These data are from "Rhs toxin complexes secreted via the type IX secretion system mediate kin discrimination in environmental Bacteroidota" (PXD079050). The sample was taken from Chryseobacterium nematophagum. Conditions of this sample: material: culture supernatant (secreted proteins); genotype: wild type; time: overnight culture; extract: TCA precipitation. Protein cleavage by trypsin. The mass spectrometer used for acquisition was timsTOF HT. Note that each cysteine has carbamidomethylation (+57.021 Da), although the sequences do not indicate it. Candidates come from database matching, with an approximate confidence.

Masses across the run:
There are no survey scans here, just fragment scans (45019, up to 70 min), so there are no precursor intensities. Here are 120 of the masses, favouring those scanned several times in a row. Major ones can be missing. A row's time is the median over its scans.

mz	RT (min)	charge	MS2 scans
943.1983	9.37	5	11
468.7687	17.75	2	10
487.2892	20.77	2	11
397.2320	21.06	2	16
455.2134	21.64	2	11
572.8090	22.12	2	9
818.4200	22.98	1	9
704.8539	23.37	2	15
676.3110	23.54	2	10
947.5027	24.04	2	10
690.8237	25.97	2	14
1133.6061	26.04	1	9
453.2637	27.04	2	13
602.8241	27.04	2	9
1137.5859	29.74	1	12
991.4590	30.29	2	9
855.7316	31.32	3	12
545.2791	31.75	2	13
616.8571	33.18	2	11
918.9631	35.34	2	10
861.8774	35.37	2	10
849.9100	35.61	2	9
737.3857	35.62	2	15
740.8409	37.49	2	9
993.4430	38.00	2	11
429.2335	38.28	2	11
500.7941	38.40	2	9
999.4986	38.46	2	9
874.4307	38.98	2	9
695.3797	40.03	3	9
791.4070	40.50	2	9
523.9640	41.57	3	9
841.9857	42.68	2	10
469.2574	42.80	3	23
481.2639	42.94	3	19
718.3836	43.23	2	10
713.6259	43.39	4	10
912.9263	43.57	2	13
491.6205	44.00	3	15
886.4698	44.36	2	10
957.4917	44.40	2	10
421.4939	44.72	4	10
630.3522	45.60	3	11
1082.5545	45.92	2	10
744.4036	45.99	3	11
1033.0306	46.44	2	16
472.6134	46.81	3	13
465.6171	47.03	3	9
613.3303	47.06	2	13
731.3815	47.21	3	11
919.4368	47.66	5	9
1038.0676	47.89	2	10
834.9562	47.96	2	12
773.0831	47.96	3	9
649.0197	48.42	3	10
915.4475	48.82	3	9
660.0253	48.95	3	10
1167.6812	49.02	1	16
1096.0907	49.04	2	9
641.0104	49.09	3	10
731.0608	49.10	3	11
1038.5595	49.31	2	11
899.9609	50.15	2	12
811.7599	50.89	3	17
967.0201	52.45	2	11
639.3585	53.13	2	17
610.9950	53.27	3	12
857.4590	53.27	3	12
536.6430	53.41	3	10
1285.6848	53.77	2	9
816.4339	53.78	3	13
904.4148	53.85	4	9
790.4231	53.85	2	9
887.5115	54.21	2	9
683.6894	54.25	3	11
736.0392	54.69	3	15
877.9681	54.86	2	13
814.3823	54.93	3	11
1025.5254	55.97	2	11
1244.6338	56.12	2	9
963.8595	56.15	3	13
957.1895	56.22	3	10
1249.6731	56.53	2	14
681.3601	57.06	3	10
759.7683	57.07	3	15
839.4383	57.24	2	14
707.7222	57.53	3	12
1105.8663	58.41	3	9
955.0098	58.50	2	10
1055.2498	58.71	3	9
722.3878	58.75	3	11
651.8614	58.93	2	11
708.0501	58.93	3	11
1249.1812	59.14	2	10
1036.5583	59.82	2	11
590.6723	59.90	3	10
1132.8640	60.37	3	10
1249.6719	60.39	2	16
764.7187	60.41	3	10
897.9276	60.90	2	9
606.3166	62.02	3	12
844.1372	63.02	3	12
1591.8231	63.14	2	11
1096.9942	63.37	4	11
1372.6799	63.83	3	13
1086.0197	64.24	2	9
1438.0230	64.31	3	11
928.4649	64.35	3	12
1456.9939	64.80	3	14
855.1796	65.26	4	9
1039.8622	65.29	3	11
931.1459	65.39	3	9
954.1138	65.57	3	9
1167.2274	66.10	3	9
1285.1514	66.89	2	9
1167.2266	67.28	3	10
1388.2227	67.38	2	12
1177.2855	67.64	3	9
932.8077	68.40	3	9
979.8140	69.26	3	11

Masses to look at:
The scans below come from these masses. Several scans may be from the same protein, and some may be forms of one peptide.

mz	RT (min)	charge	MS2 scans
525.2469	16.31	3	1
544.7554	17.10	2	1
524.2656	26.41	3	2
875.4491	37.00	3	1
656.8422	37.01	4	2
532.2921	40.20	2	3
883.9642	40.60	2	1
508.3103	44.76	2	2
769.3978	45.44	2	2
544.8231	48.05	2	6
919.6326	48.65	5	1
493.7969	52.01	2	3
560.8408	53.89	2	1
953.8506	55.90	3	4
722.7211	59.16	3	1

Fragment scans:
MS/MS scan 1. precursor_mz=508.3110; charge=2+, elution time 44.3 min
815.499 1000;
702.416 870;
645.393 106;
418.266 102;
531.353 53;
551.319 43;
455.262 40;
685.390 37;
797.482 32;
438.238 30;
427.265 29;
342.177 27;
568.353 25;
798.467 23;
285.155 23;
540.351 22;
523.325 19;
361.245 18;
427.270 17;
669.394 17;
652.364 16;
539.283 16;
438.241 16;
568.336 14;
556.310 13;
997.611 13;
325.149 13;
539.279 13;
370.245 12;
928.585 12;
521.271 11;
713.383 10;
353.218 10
Proposed peptide: EKINLAVTK
How sure: good
Alternative assignments: none close
Fragment matches: {"b3-18": 353.218, "y4": 418.266, "y5": 531.353, "y6": 645.393, "b6-17": 652.364, "b6": 669.394}

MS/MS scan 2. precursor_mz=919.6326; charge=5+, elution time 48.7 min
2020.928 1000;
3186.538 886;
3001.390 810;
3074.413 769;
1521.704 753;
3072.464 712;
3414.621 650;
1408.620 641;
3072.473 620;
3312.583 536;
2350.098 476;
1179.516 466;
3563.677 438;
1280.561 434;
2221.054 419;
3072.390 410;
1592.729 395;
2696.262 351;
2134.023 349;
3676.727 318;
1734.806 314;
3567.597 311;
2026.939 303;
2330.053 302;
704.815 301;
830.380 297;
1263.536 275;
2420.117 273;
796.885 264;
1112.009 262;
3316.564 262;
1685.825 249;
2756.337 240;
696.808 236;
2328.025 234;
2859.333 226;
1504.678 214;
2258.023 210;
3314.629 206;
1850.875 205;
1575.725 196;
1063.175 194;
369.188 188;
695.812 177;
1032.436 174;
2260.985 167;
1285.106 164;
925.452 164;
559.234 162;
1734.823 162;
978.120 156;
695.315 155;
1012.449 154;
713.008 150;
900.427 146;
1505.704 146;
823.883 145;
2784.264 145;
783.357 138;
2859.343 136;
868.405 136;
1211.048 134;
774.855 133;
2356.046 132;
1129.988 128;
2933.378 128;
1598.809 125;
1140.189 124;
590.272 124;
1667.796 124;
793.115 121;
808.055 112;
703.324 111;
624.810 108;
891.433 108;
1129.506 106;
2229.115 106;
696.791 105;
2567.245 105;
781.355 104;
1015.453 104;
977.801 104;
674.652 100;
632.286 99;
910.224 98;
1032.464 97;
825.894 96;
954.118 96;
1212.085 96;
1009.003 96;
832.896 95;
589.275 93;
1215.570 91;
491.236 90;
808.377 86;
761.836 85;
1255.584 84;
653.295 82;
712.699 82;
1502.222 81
Proposed peptide: no reliable match

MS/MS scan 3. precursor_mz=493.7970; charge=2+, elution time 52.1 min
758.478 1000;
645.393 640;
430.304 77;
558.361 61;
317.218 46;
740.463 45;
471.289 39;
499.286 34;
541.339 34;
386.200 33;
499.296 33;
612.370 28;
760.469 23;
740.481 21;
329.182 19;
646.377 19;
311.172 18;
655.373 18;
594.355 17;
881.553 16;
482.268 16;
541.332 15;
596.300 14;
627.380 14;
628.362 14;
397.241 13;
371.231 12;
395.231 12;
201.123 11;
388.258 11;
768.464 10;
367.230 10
Proposed peptide: VELEKQLK
How sure: fair
Alternative assignments: none close
Fragment matches: {"a2": 201.123, "y3-17": 371.231, "y3": 388.258, "int(LEKQ)": 499.286, "y5-18": 627.380, "y5-17": 628.362, "y5": 645.393, "y6-18": 740.463, "y6": 758.478}

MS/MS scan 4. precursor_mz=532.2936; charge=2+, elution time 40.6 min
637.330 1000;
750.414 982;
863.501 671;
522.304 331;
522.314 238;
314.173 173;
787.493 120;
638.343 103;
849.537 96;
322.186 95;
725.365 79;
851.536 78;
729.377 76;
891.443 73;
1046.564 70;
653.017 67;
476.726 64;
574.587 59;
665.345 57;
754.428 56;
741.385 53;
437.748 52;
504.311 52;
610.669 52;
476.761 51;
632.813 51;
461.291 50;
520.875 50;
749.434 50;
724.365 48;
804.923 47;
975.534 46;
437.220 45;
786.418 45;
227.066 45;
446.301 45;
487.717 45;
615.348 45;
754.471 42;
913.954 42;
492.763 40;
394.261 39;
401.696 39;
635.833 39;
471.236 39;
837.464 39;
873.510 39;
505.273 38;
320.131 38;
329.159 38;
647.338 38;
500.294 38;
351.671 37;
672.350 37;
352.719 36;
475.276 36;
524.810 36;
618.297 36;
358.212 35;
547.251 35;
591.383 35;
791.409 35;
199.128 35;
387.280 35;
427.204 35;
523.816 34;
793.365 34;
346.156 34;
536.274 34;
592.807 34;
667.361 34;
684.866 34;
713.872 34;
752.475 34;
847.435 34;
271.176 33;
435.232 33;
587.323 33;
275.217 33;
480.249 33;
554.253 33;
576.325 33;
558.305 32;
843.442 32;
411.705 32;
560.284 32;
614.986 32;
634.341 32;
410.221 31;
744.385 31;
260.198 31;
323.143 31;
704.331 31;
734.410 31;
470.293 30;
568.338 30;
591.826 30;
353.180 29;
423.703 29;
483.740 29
Proposed peptide: AELIDYAIR
How sure: firm
Alternative assignments: none close
Fragment matches: {"y2-17": 271.176, "b3": 314.173, "y4-17": 505.273, "y4": 522.304, "y5": 637.330, "y6": 750.414, "y7": 863.501}

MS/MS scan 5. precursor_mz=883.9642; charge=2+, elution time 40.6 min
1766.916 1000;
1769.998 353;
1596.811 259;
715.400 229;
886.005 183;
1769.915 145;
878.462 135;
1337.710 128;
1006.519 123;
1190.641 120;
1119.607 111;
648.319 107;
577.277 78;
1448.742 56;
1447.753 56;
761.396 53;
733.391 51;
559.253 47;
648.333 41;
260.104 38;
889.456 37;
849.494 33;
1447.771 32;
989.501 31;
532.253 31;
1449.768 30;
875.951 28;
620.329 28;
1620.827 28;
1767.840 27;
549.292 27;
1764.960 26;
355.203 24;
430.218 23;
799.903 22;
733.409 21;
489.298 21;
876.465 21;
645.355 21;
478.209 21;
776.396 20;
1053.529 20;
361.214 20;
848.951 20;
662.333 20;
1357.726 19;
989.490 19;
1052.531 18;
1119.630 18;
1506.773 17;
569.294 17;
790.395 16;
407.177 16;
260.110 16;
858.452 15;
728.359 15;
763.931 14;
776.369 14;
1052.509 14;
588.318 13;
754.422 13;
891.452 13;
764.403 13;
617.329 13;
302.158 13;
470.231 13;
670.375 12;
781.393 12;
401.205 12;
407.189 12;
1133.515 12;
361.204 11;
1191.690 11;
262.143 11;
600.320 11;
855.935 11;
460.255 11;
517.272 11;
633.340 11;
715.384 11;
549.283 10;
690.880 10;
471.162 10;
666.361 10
Proposed peptide: AVMQFAIQYPEKVDK
How sure: firm
Alternative assignments: none close
Fragment matches: {"y2": 262.143, "b3": 302.158, "y3": 361.204, "int(MQF)": 407.177, "b4": 430.218, "int(QFAI)": 460.255, "int(MQFA)": 478.209, "y4": 489.298, "a5": 549.283, "int(PEKVD)": 569.294, "b5": 577.277, "b6": 648.319, "y6": 715.400, "y12(2+)": 733.391, "a7": 733.409, "b7": 761.396, "y13-17(2+)": 790.395, "y7": 878.462, "b8": 889.456, "y8-17": 989.490, "y8": 1006.519, "b9": 1052.531, "b9+i": 1053.529, "y9": 1119.607, "y10": 1190.641, "y11": 1337.710, "y12-18": 1447.753, "y12-17": 1448.742, "y13": 1596.811, "b14": 1620.827, "precursor": 1766.916}

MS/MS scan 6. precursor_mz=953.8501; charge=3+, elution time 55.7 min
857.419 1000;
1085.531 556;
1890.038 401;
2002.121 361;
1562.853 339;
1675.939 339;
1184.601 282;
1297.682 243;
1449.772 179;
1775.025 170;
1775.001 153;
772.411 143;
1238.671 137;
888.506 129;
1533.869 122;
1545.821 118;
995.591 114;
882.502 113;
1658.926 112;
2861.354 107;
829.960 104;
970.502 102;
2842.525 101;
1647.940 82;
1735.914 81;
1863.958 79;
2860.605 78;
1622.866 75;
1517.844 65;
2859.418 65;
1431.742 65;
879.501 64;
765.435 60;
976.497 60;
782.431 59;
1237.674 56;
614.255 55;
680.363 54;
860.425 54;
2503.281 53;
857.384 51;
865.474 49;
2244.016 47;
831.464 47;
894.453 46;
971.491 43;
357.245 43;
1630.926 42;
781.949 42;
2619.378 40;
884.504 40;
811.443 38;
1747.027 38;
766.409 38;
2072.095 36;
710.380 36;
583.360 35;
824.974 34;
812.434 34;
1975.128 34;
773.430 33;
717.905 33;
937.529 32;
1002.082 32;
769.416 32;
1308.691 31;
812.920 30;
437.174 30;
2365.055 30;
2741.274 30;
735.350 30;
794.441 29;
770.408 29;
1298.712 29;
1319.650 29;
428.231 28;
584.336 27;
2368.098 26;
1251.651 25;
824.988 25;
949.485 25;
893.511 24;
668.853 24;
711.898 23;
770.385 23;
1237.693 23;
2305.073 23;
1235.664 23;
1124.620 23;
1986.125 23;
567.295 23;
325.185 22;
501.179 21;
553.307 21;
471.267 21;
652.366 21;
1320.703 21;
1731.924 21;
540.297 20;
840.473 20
Proposed peptide: unassigned
Several fragments fit a peptide of similar m/z: IKNLNDALIQNPNLLVDIPCNELPK/3 at m/z 953.52, with b5 583.360, b7 769.416, y7 857.419, b8 882.502, y8 970.502, b9 995.591, y9 1085.531, y10 1184.601, b11 1237.693, y11 1297.682, y15 1735.914, y16 1863.958, b18 2002.121

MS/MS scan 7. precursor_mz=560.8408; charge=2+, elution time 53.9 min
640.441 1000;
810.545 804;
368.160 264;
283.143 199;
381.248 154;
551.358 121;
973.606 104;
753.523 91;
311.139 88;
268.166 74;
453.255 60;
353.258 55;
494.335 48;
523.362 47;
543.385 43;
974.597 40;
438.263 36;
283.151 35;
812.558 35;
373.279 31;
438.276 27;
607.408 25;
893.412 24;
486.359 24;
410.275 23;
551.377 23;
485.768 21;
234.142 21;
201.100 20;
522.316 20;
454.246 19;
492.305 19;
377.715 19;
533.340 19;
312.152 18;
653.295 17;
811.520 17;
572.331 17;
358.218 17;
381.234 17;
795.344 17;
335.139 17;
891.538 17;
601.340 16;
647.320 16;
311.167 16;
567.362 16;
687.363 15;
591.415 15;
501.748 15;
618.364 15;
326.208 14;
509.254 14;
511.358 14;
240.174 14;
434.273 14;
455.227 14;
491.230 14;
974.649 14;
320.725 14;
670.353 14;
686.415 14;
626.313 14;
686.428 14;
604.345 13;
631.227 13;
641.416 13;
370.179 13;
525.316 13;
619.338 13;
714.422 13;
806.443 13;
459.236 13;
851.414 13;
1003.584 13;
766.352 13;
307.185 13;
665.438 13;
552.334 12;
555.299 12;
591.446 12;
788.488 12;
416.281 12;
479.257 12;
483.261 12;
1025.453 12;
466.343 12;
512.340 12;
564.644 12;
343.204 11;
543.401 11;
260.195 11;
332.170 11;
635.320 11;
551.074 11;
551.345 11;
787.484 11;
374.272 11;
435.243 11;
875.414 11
Proposed peptide: FYGLPGLIIK
How sure: firm
Alternative assignments: none close
Fragment matches: {"y2": 260.195, "int(GLP)": 268.166, "a2": 283.143, "b2": 311.139, "y6(2+)": 320.725, "b3": 368.160, "y3": 373.279, "int(LPGL)": 381.248, "y4": 486.359, "int(PGLII)": 494.335, "y5": 543.385, "precursor-17(2+)": 552.334, "b6": 635.320, "y6": 640.441, "y7": 753.523, "y8": 810.545, "y9": 973.606}

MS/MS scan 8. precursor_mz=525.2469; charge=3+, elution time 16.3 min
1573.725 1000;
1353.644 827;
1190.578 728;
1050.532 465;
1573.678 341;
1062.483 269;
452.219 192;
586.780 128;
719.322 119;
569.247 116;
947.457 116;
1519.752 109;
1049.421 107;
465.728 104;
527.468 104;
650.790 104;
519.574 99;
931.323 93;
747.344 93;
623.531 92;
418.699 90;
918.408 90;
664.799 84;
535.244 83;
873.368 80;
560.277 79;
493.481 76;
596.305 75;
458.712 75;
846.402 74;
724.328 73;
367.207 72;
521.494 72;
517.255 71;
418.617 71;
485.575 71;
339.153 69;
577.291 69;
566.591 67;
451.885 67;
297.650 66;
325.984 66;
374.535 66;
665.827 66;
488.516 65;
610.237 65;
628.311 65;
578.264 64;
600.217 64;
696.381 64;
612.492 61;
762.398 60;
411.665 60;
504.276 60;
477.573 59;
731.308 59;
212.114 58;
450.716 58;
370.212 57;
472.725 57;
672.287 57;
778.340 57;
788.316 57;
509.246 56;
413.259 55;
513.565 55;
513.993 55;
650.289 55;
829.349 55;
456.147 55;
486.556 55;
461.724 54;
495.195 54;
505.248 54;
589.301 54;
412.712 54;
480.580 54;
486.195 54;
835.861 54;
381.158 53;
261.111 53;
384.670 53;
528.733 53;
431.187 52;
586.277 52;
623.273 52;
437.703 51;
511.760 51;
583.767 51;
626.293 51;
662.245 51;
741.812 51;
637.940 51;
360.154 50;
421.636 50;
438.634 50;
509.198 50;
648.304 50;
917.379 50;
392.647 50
Proposed peptide: GYYKDTGERNDGAK
How sure: good
Alternative assignments: none close
Fragment matches: {"y12(3+)": 451.885, "precursor-17(3+)": 519.574, "b10-18(2+)": 583.767, "b11(2+)": 650.289, "y8": 846.402, "y9": 947.457, "y10": 1062.483, "y11": 1190.578, "y12": 1353.644, "precursor": 1573.725}

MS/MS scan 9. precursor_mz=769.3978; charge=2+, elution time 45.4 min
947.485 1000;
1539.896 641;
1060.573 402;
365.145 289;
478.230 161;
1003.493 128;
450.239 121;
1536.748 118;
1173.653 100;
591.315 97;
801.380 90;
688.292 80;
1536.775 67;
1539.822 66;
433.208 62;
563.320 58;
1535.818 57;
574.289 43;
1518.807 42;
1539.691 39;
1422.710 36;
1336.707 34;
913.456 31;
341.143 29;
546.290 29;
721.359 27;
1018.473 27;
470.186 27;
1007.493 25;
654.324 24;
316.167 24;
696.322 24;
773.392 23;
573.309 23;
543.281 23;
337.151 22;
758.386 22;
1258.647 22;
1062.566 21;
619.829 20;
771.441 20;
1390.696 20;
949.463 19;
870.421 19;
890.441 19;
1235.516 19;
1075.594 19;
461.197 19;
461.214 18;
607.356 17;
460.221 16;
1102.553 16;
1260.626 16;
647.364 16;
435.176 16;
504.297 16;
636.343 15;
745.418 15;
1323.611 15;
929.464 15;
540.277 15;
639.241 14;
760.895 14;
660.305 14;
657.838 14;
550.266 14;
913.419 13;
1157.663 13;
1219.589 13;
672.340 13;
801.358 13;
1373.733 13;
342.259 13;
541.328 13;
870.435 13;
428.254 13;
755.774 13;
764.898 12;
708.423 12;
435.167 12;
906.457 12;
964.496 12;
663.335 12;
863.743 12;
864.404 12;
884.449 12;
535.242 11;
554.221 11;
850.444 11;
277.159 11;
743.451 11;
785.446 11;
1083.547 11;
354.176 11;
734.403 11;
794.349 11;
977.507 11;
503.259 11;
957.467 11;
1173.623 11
Proposed peptide: SNYILPQDEFAIK
How sure: firm
Alternative assignments: none close
Fragment matches: {"a3": 337.151, "b3": 365.145, "a4": 450.239, "b4-18": 460.221, "b4-17": 461.197, "int(PQDE)": 470.186, "b4": 478.230, "a5": 563.320, "b5-18": 573.309, "b5-17": 574.289, "b5": 591.315, "y5": 607.356, "int(PQDEFA)": 688.292, "precursor-17(2+)": 760.895, "y7": 850.444, "b8-18": 913.456, "y8-18": 929.464, "y8": 947.485, "y9": 1060.573, "y10": 1173.653, "y11": 1336.707}

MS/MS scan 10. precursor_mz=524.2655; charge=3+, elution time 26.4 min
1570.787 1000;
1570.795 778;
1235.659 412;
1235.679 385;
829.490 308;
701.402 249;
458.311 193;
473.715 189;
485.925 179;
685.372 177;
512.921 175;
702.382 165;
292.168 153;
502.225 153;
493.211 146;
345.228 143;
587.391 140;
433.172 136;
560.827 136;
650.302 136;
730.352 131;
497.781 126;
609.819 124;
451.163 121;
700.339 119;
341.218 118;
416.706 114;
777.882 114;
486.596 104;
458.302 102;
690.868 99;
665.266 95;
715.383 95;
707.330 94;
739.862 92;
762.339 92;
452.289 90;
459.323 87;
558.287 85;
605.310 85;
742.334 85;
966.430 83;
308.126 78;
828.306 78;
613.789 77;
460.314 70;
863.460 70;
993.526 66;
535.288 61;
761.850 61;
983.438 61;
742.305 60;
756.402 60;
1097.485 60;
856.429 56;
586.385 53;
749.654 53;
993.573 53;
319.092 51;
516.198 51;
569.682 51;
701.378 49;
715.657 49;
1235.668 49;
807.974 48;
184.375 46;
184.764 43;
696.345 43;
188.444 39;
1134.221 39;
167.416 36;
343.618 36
Proposed peptide: DGYDKYKDQIVAR
How sure: firm
Alternative assignments: none close
Fragment matches: {"a3": 308.126, "int(QIV)": 341.218, "y3": 345.228, "y4": 458.311, "y12(3+)": 485.925, "b8(2+)": 493.211, "int(DKYK)": 535.288, "y9(2+)": 560.827, "y10-17(2+)": 609.819, "b10(2+)": 613.789, "y11-18(2+)": 690.868, "y6": 701.402, "b6": 742.305, "y7": 829.490, "y10": 1235.679, "precursor": 1570.787}

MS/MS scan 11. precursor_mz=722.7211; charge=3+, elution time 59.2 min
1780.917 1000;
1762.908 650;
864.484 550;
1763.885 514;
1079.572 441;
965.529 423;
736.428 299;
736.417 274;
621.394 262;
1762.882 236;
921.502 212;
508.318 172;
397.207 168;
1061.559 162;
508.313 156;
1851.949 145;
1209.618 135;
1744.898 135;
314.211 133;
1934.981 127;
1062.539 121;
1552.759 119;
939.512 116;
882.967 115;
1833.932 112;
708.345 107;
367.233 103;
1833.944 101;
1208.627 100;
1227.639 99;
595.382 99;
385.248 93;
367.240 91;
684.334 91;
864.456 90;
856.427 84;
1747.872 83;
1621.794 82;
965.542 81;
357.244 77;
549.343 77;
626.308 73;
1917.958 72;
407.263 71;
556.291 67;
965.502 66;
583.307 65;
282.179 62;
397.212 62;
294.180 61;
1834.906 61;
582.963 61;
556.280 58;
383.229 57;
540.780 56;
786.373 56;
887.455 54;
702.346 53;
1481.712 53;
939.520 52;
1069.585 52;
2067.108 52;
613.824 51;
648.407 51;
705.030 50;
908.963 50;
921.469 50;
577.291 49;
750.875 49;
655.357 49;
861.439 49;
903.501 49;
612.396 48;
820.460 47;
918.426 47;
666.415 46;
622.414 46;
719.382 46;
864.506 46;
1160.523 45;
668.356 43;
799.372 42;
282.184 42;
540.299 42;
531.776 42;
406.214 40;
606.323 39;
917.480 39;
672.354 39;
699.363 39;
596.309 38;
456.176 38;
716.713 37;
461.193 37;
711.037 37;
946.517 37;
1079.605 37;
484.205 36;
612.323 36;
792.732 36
Proposed peptide: unassigned

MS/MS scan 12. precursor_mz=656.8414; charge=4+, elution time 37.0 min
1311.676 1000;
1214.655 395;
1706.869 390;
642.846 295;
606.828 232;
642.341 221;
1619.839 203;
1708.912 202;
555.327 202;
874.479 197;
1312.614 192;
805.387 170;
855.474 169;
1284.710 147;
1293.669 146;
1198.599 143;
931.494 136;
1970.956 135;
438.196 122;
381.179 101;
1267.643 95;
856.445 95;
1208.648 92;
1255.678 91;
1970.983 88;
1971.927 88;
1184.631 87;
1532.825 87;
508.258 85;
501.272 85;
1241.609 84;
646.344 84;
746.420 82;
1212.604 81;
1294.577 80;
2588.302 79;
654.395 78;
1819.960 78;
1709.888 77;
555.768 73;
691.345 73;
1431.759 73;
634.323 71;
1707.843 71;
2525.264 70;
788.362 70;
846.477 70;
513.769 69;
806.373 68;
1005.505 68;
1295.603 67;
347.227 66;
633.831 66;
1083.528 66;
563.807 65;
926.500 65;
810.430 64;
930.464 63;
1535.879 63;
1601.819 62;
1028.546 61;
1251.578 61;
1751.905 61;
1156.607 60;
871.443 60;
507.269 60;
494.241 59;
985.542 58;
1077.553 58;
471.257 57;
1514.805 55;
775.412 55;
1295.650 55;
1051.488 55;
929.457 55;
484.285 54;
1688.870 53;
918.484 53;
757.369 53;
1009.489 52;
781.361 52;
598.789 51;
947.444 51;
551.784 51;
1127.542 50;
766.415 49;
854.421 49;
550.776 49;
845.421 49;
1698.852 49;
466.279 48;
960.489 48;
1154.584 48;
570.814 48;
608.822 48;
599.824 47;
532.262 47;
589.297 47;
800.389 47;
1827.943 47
Proposed peptide: VKDQYGNISSTFKETASNVAHTVK
How sure: firm
Alternative assignments: none close
Fragment matches: {"y3": 347.227, "y4-18": 466.279, "b4": 471.257, "y4": 484.285, "b9-18(2+)": 494.241, "y5": 555.327, "y12-18(2+)": 633.831, "b5": 634.323, "y12(2+)": 642.846, "y6": 654.395, "b6": 691.345, "b7-17": 788.362, "b7": 805.387, "y15(2+)": 810.430, "y16-17(2+)": 845.421, "y8": 855.474, "b8": 918.484, "y9": 926.500, "b9": 1005.505, "y20(2+)": 1077.553, "y11": 1156.607, "y12-17": 1267.643, "y12": 1284.710, "y13": 1431.759, "y14-18": 1514.805, "y14": 1532.825, "y15-18": 1601.819, "y15": 1619.839, "y16-18": 1688.870, "b15": 1698.852, "y16": 1706.869, "y17": 1819.960, "b18": 1970.956, "y23": 2525.264}

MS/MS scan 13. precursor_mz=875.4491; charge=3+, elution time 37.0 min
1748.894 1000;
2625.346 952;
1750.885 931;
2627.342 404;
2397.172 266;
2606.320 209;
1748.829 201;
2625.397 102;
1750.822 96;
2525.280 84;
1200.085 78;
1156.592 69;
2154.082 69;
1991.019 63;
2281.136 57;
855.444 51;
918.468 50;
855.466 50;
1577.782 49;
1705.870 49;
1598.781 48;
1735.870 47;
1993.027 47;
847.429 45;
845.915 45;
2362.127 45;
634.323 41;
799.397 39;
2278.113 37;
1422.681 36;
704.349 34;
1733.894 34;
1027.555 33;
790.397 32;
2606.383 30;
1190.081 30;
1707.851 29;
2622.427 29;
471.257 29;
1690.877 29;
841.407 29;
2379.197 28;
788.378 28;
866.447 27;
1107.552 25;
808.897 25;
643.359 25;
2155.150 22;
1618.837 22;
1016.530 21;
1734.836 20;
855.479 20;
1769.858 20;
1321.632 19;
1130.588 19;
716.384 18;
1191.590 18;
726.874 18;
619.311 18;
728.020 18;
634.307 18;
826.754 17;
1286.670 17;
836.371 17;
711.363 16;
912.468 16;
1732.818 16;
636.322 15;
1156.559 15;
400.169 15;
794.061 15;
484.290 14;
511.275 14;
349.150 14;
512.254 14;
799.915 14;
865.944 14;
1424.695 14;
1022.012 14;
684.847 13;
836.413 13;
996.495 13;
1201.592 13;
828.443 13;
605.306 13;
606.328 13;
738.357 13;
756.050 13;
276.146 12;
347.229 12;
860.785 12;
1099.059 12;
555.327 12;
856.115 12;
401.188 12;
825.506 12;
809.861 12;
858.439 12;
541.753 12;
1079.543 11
The same neutral mass as scan 12, at another charge and at about the same time. Shared peaks include that scan's b5, b8, y3, y4, y5, y8, y11 and y23.
Proposed peptide: VKDQYGNISSTFKETASNVAHTVK
How sure: firm
Alternative assignments: none close
Fragment matches: {"y3": 347.229, "b4": 471.257, "y4": 484.290, "y5": 555.327, "a5": 606.328, "b5": 634.323, "y13(2+)": 716.384, "b14-18(2+)": 790.397, "b14(2+)": 799.397, "b15-17(2+)": 841.407, "y8": 855.466, "b8": 918.468, "y10": 1027.555, "y11": 1156.592, "b22(2+)": 1190.081, "b16": 1769.858, "y19": 1991.019, "y20": 2154.082, "b21": 2278.113, "b22-17": 2362.127, "y22": 2397.172, "y23": 2525.280}

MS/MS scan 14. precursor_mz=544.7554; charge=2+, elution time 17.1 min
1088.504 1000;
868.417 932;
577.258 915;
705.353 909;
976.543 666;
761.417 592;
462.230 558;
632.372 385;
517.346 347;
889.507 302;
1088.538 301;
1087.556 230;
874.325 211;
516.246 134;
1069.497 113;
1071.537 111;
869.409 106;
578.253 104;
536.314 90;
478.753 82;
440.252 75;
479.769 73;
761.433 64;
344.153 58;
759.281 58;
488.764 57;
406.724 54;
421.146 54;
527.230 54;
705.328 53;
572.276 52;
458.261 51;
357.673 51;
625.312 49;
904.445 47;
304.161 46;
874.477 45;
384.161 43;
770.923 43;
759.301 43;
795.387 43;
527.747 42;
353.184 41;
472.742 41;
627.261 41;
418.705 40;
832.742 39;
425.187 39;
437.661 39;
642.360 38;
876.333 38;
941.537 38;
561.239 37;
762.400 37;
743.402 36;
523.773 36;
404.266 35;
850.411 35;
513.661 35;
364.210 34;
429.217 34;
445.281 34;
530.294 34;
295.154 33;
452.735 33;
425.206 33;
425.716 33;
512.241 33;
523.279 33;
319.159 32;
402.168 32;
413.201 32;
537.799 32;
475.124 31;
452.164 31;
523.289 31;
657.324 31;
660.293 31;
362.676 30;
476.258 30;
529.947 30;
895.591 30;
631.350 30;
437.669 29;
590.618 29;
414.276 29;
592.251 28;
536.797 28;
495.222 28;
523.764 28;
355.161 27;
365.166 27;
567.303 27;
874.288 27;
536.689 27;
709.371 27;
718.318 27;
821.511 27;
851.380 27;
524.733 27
Against scan 8, the neutral mass is about 485.22 Da lighter. Moved by the same mass: scan 8's y9 to 462.230 (y4 here), y10 to 577.258 (y5 here), y11 to 705.353 (y6 here), y12 to 868.417 (y7 here).
Proposed peptide: GYYKDTGER
How sure: firm
Alternative assignments: none close
Fragment matches: {"y2": 304.161, "y3-17": 344.153, "y6(2+)": 353.184, "b3": 384.161, "y4": 462.230, "b4-17": 495.222, "b4": 512.241, "y8(2+)": 516.246, "y5": 577.258, "y6": 705.353, "y7-18": 850.411, "y7-17": 851.380, "y7": 868.417, "precursor": 1088.504}

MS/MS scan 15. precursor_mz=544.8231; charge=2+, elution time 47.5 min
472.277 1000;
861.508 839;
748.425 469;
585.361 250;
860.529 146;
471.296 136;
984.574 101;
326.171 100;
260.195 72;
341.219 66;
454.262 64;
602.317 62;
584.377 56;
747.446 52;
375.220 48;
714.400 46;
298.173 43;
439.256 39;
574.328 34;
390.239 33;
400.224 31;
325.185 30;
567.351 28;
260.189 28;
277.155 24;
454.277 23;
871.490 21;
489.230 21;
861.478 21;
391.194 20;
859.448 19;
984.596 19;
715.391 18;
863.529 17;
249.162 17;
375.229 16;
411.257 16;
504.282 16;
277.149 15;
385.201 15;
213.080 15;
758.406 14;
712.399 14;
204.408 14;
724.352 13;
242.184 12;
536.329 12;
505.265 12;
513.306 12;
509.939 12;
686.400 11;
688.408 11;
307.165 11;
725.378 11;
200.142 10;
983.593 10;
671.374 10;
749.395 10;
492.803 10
Proposed peptide: INYILPDLK
How sure: firm
Alternative assignments: none close
Fragment matches: {"a2": 200.142, "int(YI-28)": 249.162, "y2": 260.195, "int(YI)": 277.155, "int(LPD)": 326.171, "y3": 375.220, "int(YIL)": 390.239, "b3": 391.194, "int(ILPD)": 439.256, "y4-18": 454.262, "y4": 472.277, "b4": 504.282, "y5-18": 567.351, "y5": 585.361, "y7": 861.508}
Likely also present: NILYIPNIK/2 at m/z 544.33, with b3 341.219, y4 471.296, y5 584.377, y7 860.529

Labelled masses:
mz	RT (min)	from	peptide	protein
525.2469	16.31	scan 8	GYYKDTGERNDGAK	DUF3575 domain-containing protein (A0A3M7TF29)
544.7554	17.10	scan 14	GYYKDTGER	DUF3575 domain-containing protein (A0A3M7TF29)
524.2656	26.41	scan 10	DGYDKYKDQIVAR	YtxH domain-containing protein (A0A3M7TJH8)
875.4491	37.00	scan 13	VKDQYGNISSTFKETASNVAHTVK	YtxH domain-containing protein (A0A3M7TJH8)
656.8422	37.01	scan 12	VKDQYGNISSTFKETASNVAHTVK	YtxH domain-containing protein (A0A3M7TJH8)
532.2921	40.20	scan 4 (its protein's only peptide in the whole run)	AELIDYAIR	DUF2795 domain-containing protein (A0A3M7TC45) (rests on one peptide)
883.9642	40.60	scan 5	AVMQFAIQYPEKVDK	Alpha/beta fold hydrolase (A0A3M7L9U5)
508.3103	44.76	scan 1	EKINLAVTK	pnp
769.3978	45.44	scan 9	SNYILPQDEFAIK	Alpha/beta fold hydrolase (A0A3M7L9U5)
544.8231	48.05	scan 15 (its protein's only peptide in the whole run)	INYILPDLK	DUF4292 domain-containing protein (A0A3M7LE92) (rests on one peptide)
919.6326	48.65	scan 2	unassigned	-
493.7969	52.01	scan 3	VELEKQLK (uncertain)	GLPGLI family protein (A0A3M7L8P4), if the peptide is right
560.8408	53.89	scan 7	FYGLPGLIIK	GLPGLI family protein (A0A3M7L8P4)
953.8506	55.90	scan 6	unassigned	-
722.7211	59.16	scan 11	unassigned	-

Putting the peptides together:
- Scans 5 and 9: 2 peptides of Alpha/beta fold hydrolase (D1632_07800, A0A3M7L9U5). These scans cover residues 93-107 and 210-222 of its 260 residues.
- Scans 8 and 14: 2 peptides of DUF3575 domain-containing protein (D1631_06960, A0A3M7TF29). These scans cover residues 173-186 of its 208 residues.
- Scans 10, 12 and 13: 2 peptides of YtxH domain-containing protein (D1631_10565, A0A3M7TJH8). These scans cover residues 63-99 of its 116 residues.